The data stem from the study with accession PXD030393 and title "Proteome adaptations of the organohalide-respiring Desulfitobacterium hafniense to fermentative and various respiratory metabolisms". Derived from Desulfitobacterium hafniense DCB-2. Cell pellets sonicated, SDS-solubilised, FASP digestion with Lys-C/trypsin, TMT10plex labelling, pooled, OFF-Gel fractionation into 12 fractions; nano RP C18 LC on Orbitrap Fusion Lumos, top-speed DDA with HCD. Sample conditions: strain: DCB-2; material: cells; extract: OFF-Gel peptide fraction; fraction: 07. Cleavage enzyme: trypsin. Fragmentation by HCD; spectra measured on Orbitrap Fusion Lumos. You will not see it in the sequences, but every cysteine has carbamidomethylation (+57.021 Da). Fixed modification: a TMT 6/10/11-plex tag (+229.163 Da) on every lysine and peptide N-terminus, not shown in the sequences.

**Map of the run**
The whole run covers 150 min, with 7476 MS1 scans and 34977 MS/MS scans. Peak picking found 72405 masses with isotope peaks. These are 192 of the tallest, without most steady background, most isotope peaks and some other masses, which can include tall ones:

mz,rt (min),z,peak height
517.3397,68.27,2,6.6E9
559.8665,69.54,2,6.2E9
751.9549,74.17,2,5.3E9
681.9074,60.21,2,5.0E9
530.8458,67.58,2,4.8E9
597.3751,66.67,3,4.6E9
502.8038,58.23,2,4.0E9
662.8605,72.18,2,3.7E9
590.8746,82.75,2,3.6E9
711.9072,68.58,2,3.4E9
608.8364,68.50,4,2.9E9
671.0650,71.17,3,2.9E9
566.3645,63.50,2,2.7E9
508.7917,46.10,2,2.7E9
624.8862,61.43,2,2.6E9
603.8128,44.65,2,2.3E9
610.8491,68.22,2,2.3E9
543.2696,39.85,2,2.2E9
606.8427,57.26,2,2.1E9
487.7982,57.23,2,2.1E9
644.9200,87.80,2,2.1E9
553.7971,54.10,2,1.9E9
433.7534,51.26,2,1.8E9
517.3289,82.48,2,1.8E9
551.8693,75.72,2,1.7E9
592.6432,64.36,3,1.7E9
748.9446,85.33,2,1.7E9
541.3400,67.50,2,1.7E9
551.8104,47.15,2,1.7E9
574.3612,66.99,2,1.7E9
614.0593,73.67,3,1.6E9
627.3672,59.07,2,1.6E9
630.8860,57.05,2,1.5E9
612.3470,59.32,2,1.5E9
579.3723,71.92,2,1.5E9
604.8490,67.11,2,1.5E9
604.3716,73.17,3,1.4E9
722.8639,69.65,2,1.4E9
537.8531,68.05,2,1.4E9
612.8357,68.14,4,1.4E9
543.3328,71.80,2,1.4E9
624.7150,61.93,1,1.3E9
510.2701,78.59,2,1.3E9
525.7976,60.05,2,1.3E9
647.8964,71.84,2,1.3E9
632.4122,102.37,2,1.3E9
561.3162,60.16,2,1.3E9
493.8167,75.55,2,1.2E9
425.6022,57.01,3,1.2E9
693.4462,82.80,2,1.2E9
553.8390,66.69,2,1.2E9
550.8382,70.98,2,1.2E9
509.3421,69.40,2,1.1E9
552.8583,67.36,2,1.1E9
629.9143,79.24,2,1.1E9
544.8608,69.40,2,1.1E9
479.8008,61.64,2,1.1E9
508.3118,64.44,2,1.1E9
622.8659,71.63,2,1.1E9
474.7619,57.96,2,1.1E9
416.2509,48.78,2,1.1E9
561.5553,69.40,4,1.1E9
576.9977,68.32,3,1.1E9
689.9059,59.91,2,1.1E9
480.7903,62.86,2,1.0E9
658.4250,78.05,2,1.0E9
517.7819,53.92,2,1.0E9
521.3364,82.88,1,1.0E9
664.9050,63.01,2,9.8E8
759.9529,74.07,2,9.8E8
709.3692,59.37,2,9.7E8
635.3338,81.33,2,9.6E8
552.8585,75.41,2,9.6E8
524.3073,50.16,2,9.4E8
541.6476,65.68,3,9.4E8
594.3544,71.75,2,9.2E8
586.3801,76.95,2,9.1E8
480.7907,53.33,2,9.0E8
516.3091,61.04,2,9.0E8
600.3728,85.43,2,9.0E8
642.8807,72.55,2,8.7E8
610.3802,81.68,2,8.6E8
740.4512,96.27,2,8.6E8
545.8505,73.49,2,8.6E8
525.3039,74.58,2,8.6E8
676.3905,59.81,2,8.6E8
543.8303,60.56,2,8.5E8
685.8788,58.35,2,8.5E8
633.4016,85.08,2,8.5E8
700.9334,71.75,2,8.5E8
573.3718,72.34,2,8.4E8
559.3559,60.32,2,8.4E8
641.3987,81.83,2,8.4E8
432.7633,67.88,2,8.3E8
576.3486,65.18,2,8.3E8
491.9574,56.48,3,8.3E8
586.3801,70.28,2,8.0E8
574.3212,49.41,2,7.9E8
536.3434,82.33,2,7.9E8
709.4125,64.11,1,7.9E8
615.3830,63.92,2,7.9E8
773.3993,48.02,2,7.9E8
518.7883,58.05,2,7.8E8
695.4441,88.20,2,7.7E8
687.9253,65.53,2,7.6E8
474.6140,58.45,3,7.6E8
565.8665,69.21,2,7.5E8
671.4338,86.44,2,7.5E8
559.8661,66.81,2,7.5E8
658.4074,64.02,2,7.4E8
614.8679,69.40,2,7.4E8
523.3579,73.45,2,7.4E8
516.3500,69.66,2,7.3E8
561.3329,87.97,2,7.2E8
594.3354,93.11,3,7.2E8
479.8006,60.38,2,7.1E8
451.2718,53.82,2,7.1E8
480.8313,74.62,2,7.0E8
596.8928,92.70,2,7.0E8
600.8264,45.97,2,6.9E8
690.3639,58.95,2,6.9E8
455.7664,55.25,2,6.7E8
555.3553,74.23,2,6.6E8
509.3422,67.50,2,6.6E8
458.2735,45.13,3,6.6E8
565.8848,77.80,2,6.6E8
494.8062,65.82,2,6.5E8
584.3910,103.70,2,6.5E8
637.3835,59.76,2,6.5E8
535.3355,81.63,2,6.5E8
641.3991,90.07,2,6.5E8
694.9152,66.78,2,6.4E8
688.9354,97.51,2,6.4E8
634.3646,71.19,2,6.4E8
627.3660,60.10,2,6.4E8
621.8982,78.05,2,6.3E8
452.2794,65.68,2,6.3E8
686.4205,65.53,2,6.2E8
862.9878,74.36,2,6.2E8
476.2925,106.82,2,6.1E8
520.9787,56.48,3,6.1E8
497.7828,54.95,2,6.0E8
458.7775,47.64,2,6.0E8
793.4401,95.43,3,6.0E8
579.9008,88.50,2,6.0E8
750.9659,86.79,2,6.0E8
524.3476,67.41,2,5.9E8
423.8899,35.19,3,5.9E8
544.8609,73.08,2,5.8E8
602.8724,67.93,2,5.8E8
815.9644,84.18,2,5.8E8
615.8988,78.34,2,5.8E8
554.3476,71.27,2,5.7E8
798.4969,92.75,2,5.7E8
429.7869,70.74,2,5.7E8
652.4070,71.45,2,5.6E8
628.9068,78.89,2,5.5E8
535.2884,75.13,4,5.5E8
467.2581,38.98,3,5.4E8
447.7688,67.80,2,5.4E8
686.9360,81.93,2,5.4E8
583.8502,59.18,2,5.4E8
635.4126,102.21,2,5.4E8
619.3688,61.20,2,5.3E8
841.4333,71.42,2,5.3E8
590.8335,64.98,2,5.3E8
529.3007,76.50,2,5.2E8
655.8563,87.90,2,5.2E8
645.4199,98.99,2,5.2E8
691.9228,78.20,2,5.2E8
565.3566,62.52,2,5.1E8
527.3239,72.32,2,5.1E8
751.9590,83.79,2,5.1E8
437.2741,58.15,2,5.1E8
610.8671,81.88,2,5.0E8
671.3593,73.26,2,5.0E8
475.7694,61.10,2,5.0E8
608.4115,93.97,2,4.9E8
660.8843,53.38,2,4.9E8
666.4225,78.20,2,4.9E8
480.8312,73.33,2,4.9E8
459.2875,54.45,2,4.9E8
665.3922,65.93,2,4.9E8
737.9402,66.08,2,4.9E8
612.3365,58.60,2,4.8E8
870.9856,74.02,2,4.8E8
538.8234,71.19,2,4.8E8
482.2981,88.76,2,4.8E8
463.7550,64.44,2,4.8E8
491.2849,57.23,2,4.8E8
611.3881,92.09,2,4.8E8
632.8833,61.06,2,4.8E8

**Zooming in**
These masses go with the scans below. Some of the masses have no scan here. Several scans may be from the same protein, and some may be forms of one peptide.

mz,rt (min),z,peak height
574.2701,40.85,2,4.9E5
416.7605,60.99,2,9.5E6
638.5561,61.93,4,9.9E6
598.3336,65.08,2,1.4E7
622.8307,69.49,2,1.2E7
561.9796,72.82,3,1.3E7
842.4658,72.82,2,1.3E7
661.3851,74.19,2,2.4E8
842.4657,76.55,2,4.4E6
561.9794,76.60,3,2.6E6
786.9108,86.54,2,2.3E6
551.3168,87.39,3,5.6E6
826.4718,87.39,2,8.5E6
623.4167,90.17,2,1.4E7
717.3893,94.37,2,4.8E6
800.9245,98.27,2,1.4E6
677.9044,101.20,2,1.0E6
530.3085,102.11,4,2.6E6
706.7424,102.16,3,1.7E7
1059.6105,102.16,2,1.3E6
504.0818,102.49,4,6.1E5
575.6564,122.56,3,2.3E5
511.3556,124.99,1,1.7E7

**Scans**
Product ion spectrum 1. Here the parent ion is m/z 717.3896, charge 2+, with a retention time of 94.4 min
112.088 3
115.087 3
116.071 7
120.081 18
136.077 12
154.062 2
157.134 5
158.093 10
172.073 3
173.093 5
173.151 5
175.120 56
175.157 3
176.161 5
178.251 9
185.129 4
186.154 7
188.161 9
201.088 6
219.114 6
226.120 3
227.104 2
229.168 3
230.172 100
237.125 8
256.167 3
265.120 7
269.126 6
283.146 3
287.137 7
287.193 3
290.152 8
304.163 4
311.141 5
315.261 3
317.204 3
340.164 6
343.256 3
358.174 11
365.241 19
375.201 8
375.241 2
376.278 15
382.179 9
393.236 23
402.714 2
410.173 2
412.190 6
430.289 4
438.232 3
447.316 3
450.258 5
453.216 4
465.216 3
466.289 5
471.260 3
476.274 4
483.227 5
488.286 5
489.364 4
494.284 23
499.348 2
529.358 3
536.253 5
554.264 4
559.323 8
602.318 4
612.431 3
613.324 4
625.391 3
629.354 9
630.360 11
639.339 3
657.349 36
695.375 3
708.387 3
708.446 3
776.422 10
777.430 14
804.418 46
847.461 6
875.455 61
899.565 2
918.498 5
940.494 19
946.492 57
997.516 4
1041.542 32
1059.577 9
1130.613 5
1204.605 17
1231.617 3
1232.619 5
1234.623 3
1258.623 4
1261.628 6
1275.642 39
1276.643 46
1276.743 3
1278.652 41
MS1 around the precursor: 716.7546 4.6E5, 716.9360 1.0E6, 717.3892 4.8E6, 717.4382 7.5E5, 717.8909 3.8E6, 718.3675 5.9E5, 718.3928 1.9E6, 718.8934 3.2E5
Peptide matches:
  YTYFAAIAQ[Deamidated]R [0.99]
Fragment ions:
R-NH3 immonium: 112.09
F immonium: 120.08
Y immonium: 136.08
internal AI-CO: 157.13
y1-NH3: 158.09
internal AQ[Deamidated]-CO: 173.09
y1: 175.12
internal AI: 185.13
internal AQ[Deamidated]: 201.09
internal FA: 219.11
tag ion: 230.17
internal TY-CO: 237.13
internal AAI: 256.17
internal TY: 265.12
internal YF-CO: 283.15
y2-NH3: 287.14
internal FAA: 290.15
y2: 304.16
internal YF: 311.14
y3-NH3: 358.17
a1: 365.24
y3: 375.20
internal YFA: 382.18
b1: 393.24
internal TYF: 412.19
internal YFAA: 453.22
a2: 466.29
y4-NH3: 471.26
b2-H2O: 476.27
internal TYFA: 483.23
y4: 488.29
b2: 494.28
y5: 559.32
a3: 629.35
y6: 630.36
b3-H2O: 639.34
b3: 657.35
precursor-H2O++: 708.39
a4: 776.42
y7: 777.43
b4: 804.42
a5: 847.46
b5: 875.46
a6: 918.50
y8: 940.49
b6: 946.49
y9: 1041.54
b7: 1059.58
b8: 1130.61

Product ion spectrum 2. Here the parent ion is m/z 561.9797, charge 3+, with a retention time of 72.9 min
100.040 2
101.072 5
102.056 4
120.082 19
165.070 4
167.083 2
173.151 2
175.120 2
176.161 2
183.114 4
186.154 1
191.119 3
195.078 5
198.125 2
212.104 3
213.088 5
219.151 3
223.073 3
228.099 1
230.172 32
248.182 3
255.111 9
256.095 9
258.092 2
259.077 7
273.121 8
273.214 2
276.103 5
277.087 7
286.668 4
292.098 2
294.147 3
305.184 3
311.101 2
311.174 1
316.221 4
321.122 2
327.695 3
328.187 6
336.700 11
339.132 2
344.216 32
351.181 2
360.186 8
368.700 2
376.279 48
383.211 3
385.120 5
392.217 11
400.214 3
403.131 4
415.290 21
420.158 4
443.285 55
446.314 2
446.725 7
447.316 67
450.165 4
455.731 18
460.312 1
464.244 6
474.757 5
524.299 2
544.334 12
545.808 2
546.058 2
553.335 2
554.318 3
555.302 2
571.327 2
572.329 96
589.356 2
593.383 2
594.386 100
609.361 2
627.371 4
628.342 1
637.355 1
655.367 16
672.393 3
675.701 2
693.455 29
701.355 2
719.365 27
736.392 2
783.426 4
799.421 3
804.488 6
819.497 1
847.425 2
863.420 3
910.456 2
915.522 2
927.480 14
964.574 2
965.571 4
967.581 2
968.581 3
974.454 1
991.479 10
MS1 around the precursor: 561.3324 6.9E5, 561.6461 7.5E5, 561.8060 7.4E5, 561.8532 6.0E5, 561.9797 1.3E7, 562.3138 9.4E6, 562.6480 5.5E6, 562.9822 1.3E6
Peptide matches:
  NVEM[Dioxidation]QQVFAK [0.90]
Fragment ions:
Q immonium: 101.07
E immonium: 102.06
F immonium: 120.08
tag ion: 230.17
internal M[Dioxidation]Q: 292.10
a1: 316.22
b1: 344.22
y1: 376.28
a2: 415.29
internal M[Dioxidation]QQ: 420.16
b2: 443.29
y2: 447.32
a3: 544.33
b3-H2O: 554.32
b3-NH3: 555.30
b3: 572.33
y3: 594.39
y4: 693.46
y5-NH3: 804.49
b5: 863.42
b6-NH3: 974.45
b6: 991.48

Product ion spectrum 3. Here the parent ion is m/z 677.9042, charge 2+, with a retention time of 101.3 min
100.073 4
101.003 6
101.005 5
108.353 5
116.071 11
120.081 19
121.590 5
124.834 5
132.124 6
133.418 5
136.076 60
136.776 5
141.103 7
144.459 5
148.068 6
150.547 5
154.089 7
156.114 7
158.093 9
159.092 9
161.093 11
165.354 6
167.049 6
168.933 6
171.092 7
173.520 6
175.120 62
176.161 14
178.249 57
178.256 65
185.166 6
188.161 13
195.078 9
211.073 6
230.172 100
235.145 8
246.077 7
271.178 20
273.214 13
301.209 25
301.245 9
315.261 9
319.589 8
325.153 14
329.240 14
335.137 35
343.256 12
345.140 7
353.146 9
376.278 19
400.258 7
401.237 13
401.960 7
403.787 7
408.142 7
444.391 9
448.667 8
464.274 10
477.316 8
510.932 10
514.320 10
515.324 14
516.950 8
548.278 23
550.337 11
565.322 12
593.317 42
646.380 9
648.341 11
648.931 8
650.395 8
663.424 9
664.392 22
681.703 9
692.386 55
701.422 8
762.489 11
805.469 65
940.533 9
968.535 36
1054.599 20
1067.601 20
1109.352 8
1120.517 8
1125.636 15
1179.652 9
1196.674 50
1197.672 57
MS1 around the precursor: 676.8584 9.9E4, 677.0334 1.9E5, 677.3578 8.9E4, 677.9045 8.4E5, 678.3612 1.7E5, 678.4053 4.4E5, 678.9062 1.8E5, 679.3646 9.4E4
Peptide matches:
  AYEVLYVIR [0.99]
Fragment ions:
Y immonium: 136.08
y1-NH3: 158.09
y1: 175.12
tag ion: 230.17
y2-NH3: 271.18
a1: 273.21
b1: 301.21
b2: 464.27
y4: 550.34
a3: 565.32
b3: 593.32
y5: 663.42
a4: 664.39
b4: 692.39
y6: 762.49
b5: 805.47
a6: 940.53
b6: 968.54
y8: 1054.60
b7: 1067.60

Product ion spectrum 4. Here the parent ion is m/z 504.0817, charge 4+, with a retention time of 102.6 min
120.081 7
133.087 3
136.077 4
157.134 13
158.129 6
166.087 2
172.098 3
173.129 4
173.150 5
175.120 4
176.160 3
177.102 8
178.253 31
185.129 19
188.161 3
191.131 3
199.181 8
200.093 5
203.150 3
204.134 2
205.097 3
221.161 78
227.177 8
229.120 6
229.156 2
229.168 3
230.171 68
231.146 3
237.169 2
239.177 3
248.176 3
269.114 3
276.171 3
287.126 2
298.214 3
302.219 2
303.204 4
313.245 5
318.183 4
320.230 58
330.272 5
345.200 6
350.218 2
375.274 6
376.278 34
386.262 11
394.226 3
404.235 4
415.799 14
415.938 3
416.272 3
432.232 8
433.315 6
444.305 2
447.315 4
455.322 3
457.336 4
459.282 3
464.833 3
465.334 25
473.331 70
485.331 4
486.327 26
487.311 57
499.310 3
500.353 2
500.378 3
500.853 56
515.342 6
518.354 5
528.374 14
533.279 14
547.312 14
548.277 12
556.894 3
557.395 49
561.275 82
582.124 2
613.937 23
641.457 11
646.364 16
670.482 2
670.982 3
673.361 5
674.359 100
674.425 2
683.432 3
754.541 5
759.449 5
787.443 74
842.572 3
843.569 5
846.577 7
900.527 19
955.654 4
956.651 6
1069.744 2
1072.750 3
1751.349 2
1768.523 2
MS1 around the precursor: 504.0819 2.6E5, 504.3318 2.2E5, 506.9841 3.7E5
Peptide matches:
  DSEIILLAVKPK [0.99]
Fragment ions:
internal LA-CO: 157.13
internal LA: 185.13
internal II-CO: 199.18
internal II: 227.18
tag ion: 230.17
y2++: 237.17
internal LLA: 298.21
b1: 345.20
y1: 376.28
a2: 404.24
y3++: 415.80
b2: 432.23
y2-H2O: 455.32
internal VK: 457.34
y4++: 465.33
y2: 473.33
y5++: 500.85
internal AVK: 528.37
a3: 533.28
y6++: 557.40
b3: 561.28
y7++: 613.94
internal LAVK: 641.46
a4: 646.36
y8++: 670.48
y8++ isotope: 670.98
b4: 674.36
a5: 759.45
b5: 787.44
b6: 900.53

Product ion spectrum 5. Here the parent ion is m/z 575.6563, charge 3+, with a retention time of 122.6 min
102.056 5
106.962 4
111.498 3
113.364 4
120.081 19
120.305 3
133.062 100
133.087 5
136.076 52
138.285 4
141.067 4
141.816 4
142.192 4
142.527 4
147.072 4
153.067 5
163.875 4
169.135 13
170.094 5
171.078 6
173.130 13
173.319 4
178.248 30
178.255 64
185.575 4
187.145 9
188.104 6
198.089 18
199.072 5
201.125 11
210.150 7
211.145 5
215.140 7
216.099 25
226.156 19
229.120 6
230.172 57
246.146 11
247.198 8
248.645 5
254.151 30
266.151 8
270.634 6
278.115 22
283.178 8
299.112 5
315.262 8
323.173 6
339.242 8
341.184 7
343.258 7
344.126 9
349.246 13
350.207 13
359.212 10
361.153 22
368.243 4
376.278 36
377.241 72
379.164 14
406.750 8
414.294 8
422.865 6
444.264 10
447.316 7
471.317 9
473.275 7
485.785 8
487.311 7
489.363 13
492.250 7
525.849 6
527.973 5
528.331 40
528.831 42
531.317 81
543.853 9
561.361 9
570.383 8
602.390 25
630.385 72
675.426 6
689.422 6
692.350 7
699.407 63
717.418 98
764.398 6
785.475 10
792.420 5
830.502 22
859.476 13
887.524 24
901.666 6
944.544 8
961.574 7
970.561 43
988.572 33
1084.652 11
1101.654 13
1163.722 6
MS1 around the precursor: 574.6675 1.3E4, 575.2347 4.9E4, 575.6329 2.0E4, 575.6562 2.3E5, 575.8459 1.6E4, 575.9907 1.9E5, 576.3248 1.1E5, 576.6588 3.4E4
Peptide matches:
  FPGVSLGTIYNTLN [0.99]
Fragment ions:
F immonium: 120.08
y1: 133.06
Y immonium: 136.08
internal SL-CO: 173.13
internal TI-CO: 187.15
internal NT-CO: 188.10
internal NT-H2O: 198.09
internal SL: 201.13
internal TI: 215.14
internal NT: 216.10
y2-NH3: 229.12
tag ion: 230.17
y2: 246.15
internal PGV: 254.15
internal YN: 278.12
internal PGVS: 341.18
a1: 349.25
internal YNT-H2O: 361.15
b1: 377.24
internal YNT: 379.16
internal TIYN: 492.25
b3: 531.32
a4: 602.39
b4: 630.39
a5: 689.42
b5-H2O: 699.41
b5: 717.42
b6: 830.50
b7: 887.52
b8-H2O: 970.56
b8: 988.57
b9: 1101.65

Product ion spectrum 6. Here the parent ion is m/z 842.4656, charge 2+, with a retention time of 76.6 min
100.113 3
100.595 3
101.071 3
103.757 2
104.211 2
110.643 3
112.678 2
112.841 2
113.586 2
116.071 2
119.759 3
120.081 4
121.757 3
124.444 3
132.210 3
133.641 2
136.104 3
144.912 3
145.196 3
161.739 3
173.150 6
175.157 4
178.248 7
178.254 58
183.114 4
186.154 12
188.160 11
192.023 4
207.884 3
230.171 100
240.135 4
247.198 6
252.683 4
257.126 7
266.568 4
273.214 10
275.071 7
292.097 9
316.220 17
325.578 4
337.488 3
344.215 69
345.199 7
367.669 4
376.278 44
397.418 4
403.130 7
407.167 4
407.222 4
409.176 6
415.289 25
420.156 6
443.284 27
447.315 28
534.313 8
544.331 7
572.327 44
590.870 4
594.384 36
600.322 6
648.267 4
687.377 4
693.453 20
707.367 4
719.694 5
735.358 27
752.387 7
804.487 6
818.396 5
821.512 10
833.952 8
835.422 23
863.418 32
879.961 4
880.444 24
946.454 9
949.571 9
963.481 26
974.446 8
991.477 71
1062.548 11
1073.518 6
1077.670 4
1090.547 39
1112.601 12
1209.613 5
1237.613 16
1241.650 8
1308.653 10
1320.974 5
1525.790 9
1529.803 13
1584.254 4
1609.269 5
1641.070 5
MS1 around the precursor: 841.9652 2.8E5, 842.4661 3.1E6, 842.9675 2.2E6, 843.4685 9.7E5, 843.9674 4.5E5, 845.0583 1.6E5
Same neutral mass as scan 2, at another charge, but 4 min later. Recurring here: scan 2's b2, b3, b5, b6, y1, y2, y3 and y4.
Peptide matches:
  NVEM[Dioxidation]QQVFAK [0.90]
Fragment ions:
Q immonium: 101.07
F immonium: 120.08
tag ion: 230.17
internal QQ: 257.13
internal M[Dioxidation]Q: 292.10
a1: 316.22
b1: 344.22
y1: 376.28
a2: 415.29
internal M[Dioxidation]QQ: 420.16
b2: 443.28
y2: 447.32
a3: 544.33
b3: 572.33
y3: 594.38
y4: 693.45
a4: 707.37
b4: 735.36
y5-NH3: 804.49
y5: 821.51
precursor-NH3++: 833.95
a5: 835.42
b5: 863.42
y6: 949.57
a6: 963.48
b6-NH3: 974.45
b6: 991.48
a7: 1062.55
b7-NH3: 1073.52
b7: 1090.55
y7: 1112.60
a8: 1209.61
b8: 1237.61
y8: 1241.65
b9: 1308.65

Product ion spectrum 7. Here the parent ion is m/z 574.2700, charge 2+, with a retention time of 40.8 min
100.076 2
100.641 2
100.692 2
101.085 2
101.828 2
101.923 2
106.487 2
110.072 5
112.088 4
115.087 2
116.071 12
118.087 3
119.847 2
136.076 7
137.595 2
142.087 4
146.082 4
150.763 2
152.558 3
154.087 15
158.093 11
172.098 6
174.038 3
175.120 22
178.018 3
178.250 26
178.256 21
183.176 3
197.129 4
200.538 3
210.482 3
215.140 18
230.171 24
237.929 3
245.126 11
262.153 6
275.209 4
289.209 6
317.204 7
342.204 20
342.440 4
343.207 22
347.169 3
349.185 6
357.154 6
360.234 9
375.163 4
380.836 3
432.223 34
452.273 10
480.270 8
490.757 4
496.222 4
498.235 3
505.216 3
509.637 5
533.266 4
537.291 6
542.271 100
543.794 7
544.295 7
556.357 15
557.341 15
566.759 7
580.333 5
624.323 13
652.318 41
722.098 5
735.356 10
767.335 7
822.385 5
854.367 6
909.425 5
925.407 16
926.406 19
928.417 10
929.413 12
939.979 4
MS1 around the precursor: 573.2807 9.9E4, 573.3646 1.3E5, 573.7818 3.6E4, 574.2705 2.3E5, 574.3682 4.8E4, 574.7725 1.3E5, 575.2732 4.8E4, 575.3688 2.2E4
Peptide matches:
  SYGDM[Oxidation]SSR [0.99]
Fragment ions:
R-NH3 immonium: 112.09
Y immonium: 136.08
y1-NH3: 158.09
y1: 175.12
tag ion: 230.17
y2-NH3: 245.13
y2: 262.15
a1: 289.21
b1: 317.20
y3: 349.19
y4-CH4SO: 432.22
a2: 452.27
b2: 480.27
y4: 496.22
b3: 537.29
precursor-CH4SO++: 542.27
a4: 624.32
b4: 652.32
b5-CH4SO: 735.36
y7-CH4SO: 767.34
b6-CH4SO: 822.39
b7-CH4SO: 909.43

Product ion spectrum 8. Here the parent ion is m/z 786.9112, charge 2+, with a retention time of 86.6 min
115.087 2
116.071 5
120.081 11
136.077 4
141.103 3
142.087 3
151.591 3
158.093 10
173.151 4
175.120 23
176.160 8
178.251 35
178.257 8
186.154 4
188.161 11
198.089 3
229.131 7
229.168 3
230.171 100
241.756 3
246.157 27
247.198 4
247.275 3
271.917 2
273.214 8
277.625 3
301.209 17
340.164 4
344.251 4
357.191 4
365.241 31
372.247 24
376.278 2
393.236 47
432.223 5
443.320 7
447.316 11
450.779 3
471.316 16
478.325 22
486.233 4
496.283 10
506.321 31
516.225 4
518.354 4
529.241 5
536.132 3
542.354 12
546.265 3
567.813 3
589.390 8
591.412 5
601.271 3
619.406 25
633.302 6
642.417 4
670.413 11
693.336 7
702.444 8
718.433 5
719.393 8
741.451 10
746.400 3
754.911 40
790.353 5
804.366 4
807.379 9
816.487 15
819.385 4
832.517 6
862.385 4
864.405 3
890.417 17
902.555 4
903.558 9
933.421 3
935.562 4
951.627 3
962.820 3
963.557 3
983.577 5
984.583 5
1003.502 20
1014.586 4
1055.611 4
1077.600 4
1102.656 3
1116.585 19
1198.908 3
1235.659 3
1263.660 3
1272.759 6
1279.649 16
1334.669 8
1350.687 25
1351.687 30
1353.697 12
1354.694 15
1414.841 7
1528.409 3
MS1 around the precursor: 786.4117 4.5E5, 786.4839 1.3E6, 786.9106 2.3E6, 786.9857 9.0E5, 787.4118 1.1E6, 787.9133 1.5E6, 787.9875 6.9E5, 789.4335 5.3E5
Peptide matches:
  YILM[Oxidation]NFNGEAR [0.99]
Fragment ions:
F immonium: 120.08
Y immonium: 136.08
y1-NH3: 158.09
y1: 175.12
y2-NH3: 229.13
tag ion: 230.17
y2: 246.16
y3-H2O: 357.19
a1: 365.24
b1: 393.24
y4: 432.22
a2: 478.33
b2: 506.32
y5-NH3: 529.24
y5: 546.27
a3: 591.41
b3: 619.41
y6: 693.34
b4-CH4SO: 702.44
precursor-CH4SO++: 754.91
y7-NH3: 790.35
y7: 807.38
b5-CH4SO: 816.49
y8-CH4SO: 890.42
b6-CH4SO: 963.56
y9-CH4SO: 1003.50
b7-CH4SO: 1077.60
y10-CH4SO: 1116.59
b9-CH4SO: 1263.66

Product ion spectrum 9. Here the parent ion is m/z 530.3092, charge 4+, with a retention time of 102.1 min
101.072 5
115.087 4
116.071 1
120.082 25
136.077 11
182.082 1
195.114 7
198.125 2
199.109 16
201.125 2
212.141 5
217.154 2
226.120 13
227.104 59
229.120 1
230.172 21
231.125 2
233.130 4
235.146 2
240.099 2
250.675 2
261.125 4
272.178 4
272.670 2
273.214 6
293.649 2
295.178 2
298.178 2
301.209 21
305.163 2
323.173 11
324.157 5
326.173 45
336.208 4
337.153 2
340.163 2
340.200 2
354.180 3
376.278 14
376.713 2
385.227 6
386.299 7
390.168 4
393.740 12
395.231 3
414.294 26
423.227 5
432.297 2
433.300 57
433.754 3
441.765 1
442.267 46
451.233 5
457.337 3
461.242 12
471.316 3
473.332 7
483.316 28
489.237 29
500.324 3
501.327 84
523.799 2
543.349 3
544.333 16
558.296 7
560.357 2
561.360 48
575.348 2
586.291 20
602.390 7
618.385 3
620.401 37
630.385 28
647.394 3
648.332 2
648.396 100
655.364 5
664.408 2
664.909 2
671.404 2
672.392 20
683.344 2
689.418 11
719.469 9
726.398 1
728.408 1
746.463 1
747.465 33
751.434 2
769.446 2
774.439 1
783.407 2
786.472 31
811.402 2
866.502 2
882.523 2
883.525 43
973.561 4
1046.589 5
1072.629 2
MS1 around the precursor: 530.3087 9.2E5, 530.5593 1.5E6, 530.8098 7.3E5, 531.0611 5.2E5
Peptide matches:
  AISFVPEVYPPQQGK [0.99]
Fragment ions:
Q immonium: 101.07
F immonium: 120.08
Y immonium: 136.08
internal PP: 195.11
internal PQ-CO: 198.13
internal PE-CO: 199.11
internal IS: 201.13
y2++: 217.15
internal PQ: 226.12
internal PE: 227.10
internal EV: 229.12
tag ion: 230.17
internal YP-CO: 233.13
internal YP: 261.13
y3-NH3++: 272.67
a1: 273.21
b1: 301.21
internal PPQ: 323.17
internal VPE: 326.17
internal PQQ: 354.18
y1: 376.28
y5-NH3++: 385.23
a2: 386.30
y5++: 393.74
b2: 414.29
y2: 433.30
y6-NH3++: 433.75
y6++: 442.27
internal PPQQ: 451.23
a3: 473.33
b3-H2O: 483.32
internal PEVY: 489.24
b3: 501.33
y7++: 523.80
y3-H2O: 543.35
y3-NH3: 544.33
y3: 561.36
internal PEVYP: 586.29
a4: 620.40
b4-H2O: 630.39
b4: 648.40
y4-H2O: 671.40
y4-NH3: 672.39
internal PEVYPP: 683.34
y4: 689.42
a5: 719.47
b5: 747.47
y5-NH3: 769.45
y5: 786.47
y6-NH3: 866.50
y6: 883.53
b7: 973.56
y7: 1046.59
b8: 1072.63

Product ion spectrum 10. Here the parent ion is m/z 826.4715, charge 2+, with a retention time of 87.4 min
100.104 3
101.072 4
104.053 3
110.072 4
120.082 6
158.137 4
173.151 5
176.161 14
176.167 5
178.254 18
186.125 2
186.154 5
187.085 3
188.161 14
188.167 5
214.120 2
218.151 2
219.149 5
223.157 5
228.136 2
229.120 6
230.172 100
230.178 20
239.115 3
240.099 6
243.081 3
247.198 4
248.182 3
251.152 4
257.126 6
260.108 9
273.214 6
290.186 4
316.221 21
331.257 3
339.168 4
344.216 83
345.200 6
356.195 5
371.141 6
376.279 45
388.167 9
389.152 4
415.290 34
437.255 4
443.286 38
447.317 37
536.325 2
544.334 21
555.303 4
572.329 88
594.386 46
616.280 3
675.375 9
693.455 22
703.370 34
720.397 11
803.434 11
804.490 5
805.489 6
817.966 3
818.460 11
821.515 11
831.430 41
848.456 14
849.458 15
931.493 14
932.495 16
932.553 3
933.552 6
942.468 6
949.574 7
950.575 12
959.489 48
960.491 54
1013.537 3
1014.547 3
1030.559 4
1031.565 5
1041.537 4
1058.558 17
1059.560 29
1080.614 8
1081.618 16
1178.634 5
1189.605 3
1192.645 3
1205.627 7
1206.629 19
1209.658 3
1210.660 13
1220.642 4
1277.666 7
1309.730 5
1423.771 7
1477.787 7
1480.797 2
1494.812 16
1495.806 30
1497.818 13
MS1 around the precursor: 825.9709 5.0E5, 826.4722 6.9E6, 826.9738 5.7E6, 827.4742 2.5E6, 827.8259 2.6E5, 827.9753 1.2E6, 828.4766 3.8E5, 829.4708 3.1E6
Relative to scan 6, the neutral mass is about 31.99 Da lighter. The peaks in common include scan 6's b2, b3, y1, y2, y3, y4, y5 and y6. Moved by the same mass: that scan's b4 to 703.37, b5 to 831.43, b6 to 959.49, b7 to 1058.56, b8 to 1205.63.
Peptide matches:
  NVEMQQVFAK [0.99]
Fragment ions:
Q immonium: 101.07
M immonium: 104.05
F immonium: 120.08
internal QV: 228.14
internal VE: 229.12
tag ion: 230.17
internal QQ: 257.13
internal MQ: 260.11
a1: 316.22
b1: 344.22
internal QQV: 356.20
internal EMQ-H2O: 371.14
y1: 376.28
internal MQQ: 388.17
internal EMQ: 389.15
a2: 415.29
b2: 443.29
y2: 447.32
a3: 544.33
b3-NH3: 555.30
b3: 572.33
y3: 594.39
a4: 675.38
y4: 693.46
b4: 703.37
a5: 803.43
y5-NH3: 804.49
precursor-NH3++: 817.97
y5: 821.52
b5: 831.43
a6: 931.49
a6 isotope: 932.50
y6-NH3: 932.55
b6-NH3: 942.47
y6: 949.57
b6: 959.49
b6 isotope: 960.49
a7: 1030.56
a7 isotope: 1031.57
b7-NH3: 1041.54
b7: 1058.56
y7: 1080.61
b8: 1205.63
y8: 1209.66

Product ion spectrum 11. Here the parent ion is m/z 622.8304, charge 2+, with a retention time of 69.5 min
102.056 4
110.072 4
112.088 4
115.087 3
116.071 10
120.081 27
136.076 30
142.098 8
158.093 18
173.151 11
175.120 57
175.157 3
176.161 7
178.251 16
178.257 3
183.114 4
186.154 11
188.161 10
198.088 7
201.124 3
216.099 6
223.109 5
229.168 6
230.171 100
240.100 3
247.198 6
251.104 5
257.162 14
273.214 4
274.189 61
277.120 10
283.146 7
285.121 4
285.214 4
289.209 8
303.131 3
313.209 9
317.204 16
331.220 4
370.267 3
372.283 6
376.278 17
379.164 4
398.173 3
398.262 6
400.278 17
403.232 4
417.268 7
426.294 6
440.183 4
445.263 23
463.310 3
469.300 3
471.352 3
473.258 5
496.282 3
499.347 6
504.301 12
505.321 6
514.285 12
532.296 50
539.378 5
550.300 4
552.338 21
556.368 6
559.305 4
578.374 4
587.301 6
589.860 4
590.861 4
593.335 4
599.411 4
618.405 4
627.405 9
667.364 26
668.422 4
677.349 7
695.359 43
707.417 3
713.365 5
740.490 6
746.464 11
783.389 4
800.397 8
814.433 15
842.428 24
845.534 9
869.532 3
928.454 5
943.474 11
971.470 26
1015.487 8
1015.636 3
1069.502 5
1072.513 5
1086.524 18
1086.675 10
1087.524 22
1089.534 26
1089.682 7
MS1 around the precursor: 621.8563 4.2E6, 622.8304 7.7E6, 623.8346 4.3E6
Peptide matches:
  SQSYFEVR [0.99]
Fragment ions:
E immonium: 102.06
R-NH3 immonium: 112.09
F immonium: 120.08
Y immonium: 136.08
y1-NH3: 158.09
y1: 175.12
internal QS-H2O: 198.09
internal QS: 216.10
internal SY-CO: 223.11
tag ion: 230.17
internal SY: 251.10
y2-NH3: 257.16
y2: 274.19
internal FE: 277.12
a1: 289.21
b1: 317.20
internal QSY: 379.16
internal SYF: 398.17
y3: 403.23
a2: 417.27
internal YFE: 440.18
b2: 445.26
a3: 504.30
b3-H2O: 514.29
b3: 532.30
y4: 550.30
a4: 667.36
b4-H2O: 677.35
b4: 695.36
y5: 713.37
y6: 800.40
a5: 814.43
b5: 842.43
y7: 928.45
a6: 943.47
b6: 971.47

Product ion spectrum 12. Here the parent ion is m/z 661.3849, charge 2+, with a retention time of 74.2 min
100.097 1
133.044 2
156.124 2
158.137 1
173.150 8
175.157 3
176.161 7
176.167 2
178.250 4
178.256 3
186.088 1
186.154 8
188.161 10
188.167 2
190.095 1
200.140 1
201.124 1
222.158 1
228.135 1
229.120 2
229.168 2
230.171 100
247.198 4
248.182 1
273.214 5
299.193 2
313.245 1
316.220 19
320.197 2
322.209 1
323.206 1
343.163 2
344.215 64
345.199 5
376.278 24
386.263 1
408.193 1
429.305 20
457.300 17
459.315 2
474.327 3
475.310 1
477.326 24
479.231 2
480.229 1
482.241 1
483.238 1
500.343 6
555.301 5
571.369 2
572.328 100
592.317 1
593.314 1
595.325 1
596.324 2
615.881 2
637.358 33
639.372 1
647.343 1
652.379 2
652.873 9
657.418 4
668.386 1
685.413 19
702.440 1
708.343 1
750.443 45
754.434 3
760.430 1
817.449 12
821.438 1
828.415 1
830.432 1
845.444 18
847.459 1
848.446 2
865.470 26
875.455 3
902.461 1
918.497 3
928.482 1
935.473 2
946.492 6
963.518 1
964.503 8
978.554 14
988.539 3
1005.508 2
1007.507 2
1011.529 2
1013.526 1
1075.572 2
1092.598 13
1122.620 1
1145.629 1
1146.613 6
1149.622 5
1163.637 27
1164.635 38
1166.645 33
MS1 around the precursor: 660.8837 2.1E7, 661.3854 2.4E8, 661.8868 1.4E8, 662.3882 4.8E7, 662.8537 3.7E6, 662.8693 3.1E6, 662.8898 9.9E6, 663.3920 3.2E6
Peptide matches:
  NIDLCTK [0.99]
Fragment ions:
C(cam) immonium: 133.04
internal ID-CO: 201.12
internal ID: 229.12
tag ion: 230.17
a1: 316.22
b1: 344.22
y1: 376.28
a2: 429.31
b2: 457.30
y2-H2O: 459.32
y2: 477.33
b3-NH3: 555.30
b3: 572.33
y3: 637.36
precursor-H2O++: 652.38
precursor-NH3++: 652.87
a4: 657.42
b4-NH3: 668.39
b4: 685.41
y4: 750.44
a5: 817.45
b5-NH3: 828.42
b5: 845.44
y5-H2O: 847.46
y5-NH3: 848.45
y5: 865.47
a6: 918.50
b6-H2O: 928.48
b6: 946.49
y6: 978.55

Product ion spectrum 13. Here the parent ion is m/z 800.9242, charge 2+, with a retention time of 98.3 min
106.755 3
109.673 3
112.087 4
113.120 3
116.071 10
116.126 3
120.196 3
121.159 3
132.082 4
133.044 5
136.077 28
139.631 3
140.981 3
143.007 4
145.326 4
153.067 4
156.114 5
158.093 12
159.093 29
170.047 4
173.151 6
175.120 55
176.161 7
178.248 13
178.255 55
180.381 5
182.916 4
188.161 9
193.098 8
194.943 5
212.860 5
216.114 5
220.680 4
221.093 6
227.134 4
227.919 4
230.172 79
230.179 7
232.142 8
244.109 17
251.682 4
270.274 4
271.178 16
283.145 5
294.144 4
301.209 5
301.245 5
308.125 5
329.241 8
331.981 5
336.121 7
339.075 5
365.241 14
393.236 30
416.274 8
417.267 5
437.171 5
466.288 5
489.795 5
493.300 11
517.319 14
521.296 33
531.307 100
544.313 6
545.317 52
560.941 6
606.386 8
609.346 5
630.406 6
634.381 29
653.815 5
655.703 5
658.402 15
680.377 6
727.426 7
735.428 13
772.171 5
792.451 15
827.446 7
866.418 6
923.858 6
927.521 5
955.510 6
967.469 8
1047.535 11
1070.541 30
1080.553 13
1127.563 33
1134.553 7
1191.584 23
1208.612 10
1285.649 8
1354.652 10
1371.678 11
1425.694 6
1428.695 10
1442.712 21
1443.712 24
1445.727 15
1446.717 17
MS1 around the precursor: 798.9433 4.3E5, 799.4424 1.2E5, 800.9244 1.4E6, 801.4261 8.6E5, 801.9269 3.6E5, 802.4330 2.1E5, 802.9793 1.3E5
Peptide matches:
  YQLTGYDGWLR [0.99]
Fragment ions:
R-NH3 immonium: 112.09
Y immonium: 136.08
y1-NH3: 158.09
W immonium: 159.09
y1: 175.12
internal GY-CO: 193.10
internal GW-CO: 216.11
internal GY: 221.09
tag ion: 230.17
internal GW: 244.11
y2-NH3: 271.18
internal GYD: 336.12
a1: 365.24
b1: 393.24
internal TGYD: 437.17
a2: 493.30
b2: 521.30
y4: 531.31
a3: 606.39
b3: 634.38
b4: 735.43
b5: 792.45
y7: 866.42
a6: 927.52
b6: 955.51
y8: 967.47
b7: 1070.54
y9: 1080.55
b8: 1127.56
y10-NH3: 1191.58
y10: 1208.61
Probably mixed in: VSEICTQYGSGYFYLTQR (3+), giving b2 416.27, b3 545.32, b4 658.40, y5 680.38, y6 827.45, b7 1047.54, b10 1354.65

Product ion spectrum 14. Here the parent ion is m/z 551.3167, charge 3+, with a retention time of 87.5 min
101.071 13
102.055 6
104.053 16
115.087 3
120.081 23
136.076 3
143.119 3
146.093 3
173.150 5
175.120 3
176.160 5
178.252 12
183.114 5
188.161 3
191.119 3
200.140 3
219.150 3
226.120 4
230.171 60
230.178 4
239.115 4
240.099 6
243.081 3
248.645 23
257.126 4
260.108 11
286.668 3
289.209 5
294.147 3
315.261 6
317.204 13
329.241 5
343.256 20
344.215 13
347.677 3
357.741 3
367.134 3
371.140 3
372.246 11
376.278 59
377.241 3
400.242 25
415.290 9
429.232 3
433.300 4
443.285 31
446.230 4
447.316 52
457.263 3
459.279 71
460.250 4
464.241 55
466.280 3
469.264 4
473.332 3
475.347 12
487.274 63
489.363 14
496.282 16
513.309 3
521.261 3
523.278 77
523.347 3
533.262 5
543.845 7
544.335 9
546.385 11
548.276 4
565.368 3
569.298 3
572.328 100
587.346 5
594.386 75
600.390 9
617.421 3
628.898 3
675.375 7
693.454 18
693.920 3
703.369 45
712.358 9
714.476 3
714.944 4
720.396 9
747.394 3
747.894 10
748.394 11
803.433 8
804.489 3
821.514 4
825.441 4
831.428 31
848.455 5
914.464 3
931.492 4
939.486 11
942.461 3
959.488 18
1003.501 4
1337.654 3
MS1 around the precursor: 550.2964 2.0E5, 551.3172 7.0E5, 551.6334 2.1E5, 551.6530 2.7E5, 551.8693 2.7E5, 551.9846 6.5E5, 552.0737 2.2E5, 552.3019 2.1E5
Same neutral mass as scan 10, in a different charge state and at about the same time. Recurring here: scan 10's b4, b5, b6, y1, y2, y3, y4 and y5.
Peptide matches:
  NVEMQQVFAK [0.99]
Fragment ions:
Q immonium: 101.07
E immonium: 102.06
M immonium: 104.05
F immonium: 120.08
tag ion: 230.17
b1: 344.22
y1: 376.28
a2: 415.29
b2: 443.29
y2: 447.32
a3: 544.34
b3: 572.33
y3: 594.39
a4: 675.38
y4: 693.45
b4: 703.37
a5: 803.43
y5-NH3: 804.49
y5: 821.51
b5: 831.43
a6: 931.49
b6-NH3: 942.46
b6: 959.49

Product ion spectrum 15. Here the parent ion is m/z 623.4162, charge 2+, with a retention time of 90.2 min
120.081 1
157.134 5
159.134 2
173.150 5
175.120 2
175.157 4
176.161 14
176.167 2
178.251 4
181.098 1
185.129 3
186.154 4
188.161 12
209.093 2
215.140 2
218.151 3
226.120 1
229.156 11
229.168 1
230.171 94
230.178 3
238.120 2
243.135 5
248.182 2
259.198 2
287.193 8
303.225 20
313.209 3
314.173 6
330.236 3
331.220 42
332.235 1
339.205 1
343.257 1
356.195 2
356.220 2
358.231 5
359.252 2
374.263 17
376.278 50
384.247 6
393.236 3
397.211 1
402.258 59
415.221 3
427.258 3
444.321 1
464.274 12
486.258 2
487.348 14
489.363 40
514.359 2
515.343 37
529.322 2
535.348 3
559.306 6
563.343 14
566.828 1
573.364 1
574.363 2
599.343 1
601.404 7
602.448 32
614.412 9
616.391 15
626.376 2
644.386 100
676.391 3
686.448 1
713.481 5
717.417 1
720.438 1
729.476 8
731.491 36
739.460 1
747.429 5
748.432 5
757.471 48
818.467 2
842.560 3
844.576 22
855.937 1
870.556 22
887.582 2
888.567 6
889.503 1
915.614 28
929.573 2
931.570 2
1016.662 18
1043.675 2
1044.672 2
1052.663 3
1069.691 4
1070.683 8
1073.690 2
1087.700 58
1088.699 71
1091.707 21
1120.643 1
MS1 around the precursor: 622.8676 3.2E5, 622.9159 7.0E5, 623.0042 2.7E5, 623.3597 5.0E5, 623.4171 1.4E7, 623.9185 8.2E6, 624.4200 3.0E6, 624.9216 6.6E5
Peptide matches:
  TAIEILK [0.99]
Fragment ions:
internal AI-CO: 157.13
internal AI: 185.13
internal IE-CO: 215.14
tag ion: 230.17
internal IE: 243.14
a1: 303.23
internal AIE: 314.17
b1: 331.22
internal IEI: 356.22
y1-NH3: 359.25
a2: 374.26
y1: 376.28
b2-H2O: 384.25
b2: 402.26
internal AIEI: 427.26
a3: 487.35
y2: 489.36
b3: 515.34
y3: 602.45
precursor-H2O++: 614.41
a4: 616.39
b4-H2O: 626.38
b4: 644.39
y4-H2O: 713.48
a5: 729.48
y4: 731.49
b5-H2O: 739.46
b5: 757.47
a6: 842.56
y5: 844.58
b6: 870.56
y6: 915.61

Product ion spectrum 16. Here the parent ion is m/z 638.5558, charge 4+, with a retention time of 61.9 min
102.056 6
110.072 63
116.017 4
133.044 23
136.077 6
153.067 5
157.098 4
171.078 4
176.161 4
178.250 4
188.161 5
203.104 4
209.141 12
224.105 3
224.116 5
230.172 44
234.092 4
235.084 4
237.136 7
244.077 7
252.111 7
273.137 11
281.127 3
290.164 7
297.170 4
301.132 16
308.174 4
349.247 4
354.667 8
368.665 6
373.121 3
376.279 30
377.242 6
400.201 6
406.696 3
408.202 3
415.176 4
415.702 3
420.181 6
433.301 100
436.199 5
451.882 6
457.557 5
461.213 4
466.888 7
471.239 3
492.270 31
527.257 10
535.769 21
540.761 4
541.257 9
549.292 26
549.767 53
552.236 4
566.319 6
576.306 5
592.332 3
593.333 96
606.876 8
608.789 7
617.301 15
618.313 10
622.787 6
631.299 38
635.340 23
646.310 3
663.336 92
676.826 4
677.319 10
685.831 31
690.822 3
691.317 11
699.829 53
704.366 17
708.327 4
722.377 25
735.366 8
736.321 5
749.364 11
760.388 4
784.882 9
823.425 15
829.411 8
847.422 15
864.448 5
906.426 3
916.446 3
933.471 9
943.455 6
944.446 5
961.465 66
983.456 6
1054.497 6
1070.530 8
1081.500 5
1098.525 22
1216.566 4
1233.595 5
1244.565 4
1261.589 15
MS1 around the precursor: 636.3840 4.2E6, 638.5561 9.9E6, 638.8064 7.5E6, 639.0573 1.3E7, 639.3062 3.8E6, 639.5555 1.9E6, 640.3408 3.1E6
Peptide matches:
  FDGNPSNHYHVACTECGK [0.99]
Fragment ions:
E immonium: 102.06
H immonium: 110.07
C(cam) immonium: 133.04
Y immonium: 136.08
internal HV-CO: 209.14
internal NH-CO: 224.12
tag ion: 230.17
internal HV: 237.14
internal NH: 252.11
internal HY-CO: 273.14
y3++: 297.17
internal HY: 301.13
internal HVA: 308.17
a1: 349.25
y1: 376.28
b1: 377.24
internal YHV: 400.20
internal NHY: 415.18
y2: 433.30
internal PSNH: 436.20
b10+++: 466.89
internal YHVA: 471.24
b2: 492.27
b8-H2O++: 540.76
b8-NH3++: 541.26
b3: 549.29
b8++: 549.77
internal NHYH: 552.24
y3-NH3: 576.31
y3: 593.33
b9-NH3++: 622.79
b9++: 631.30
a4: 635.34
b4-NH3: 646.31
b4: 663.34
b10-H2O++: 690.82
b10-NH3++: 691.32
b10++: 699.83
y4-H2O: 704.37
y4: 722.38
internal PSNHYH: 736.32
b11++: 749.36
b5: 760.39
b12++: 784.88
y5: 823.43
b6-H2O: 829.41
b6: 847.42
b14-H2O++: 906.43
a7: 933.47
b7-H2O: 943.46
b7-NH3: 944.45
b7: 961.47
y6: 983.46
y7: 1054.50
a8: 1070.53
b8-NH3: 1081.50
b8: 1098.53
a9: 1233.60
b9-NH3: 1244.57
b9: 1261.59

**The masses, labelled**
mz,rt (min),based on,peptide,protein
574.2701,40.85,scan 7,SYGDM[Oxidation]SSR,"Ferric uptake regulator, Fur family (B8FT71)"
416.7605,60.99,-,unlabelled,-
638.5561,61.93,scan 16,FDGNPSNHYHVACTECGK,"Ferric uptake regulator, Fur family (B8FT71)"
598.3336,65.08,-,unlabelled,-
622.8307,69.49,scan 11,SQSYFEVR,Rubrerythrin (B8FSQ7)
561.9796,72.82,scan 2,NVEM[Dioxidation]QQVFAK,Rubrerythrin (B8FSQ7)
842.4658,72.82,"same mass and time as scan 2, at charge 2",NVEM[Dioxidation]QQVFAK,Rubrerythrin (B8FSQ7)
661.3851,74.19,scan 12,NIDLCTK,Rubrerythrin (B8FSQ7)
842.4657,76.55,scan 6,NVEM[Dioxidation]QQVFAK,Rubrerythrin (B8FSQ7)
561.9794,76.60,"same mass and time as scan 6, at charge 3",NVEM[Dioxidation]QQVFAK,Rubrerythrin (B8FSQ7)
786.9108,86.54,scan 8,YILM[Oxidation]NFNGEAR,rpsF
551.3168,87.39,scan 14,NVEMQQVFAK,Rubrerythrin (B8FSQ7)
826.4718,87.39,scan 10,NVEMQQVFAK,Rubrerythrin (B8FSQ7)
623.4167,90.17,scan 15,TAIEILK,"Ferric uptake regulator, Fur family (B8FT71)"
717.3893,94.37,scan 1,YTYFAAIAQ[Deamidated]R,Rubrerythrin (B8FSQ7)
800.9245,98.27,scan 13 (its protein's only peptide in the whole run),YQLTGYDGWLR,"Transcriptional regulator, GntR family (B8FYN0) (rests on one peptide)"
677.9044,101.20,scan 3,AYEVLYVIR,rpsF
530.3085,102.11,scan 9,AISFVPEVYPPQQGK,Rubrerythrin (B8FSQ7)
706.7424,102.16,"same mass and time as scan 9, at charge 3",AISFVPEVYPPQQGK,Rubrerythrin (B8FSQ7)
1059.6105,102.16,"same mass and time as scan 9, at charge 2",AISFVPEVYPPQQGK,Rubrerythrin (B8FSQ7)
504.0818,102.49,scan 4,DSEIILLAVKPK,proC
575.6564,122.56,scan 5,FPGVSLGTIYNTLN,"Ferric uptake regulator, Fur family (B8FT71)"
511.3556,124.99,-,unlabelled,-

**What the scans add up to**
- Scans 1, 2, 6, 9, 10, 11, 12 and 14: 5 peptides of Rubrerythrin (Dhaf_2235, B8FSQ7). These scans cover residues 6-12, 52-66, 241-250, 342-351 and 381-388 of its 392 residues.
- Scans 3 and 8: 2 peptides of Small ribosomal subunit protein bS6 (rpsF, B8G0J4). These scans cover residues 3-11 and 60-70 of its 95 residues.
- Scans 5, 7, 15 and 16: 4 peptides of Ferric uptake regulator, Fur family (Dhaf_4078, B8FT71). These scans cover residues 2-8, 48-61 and 73-98 of its 144 residues.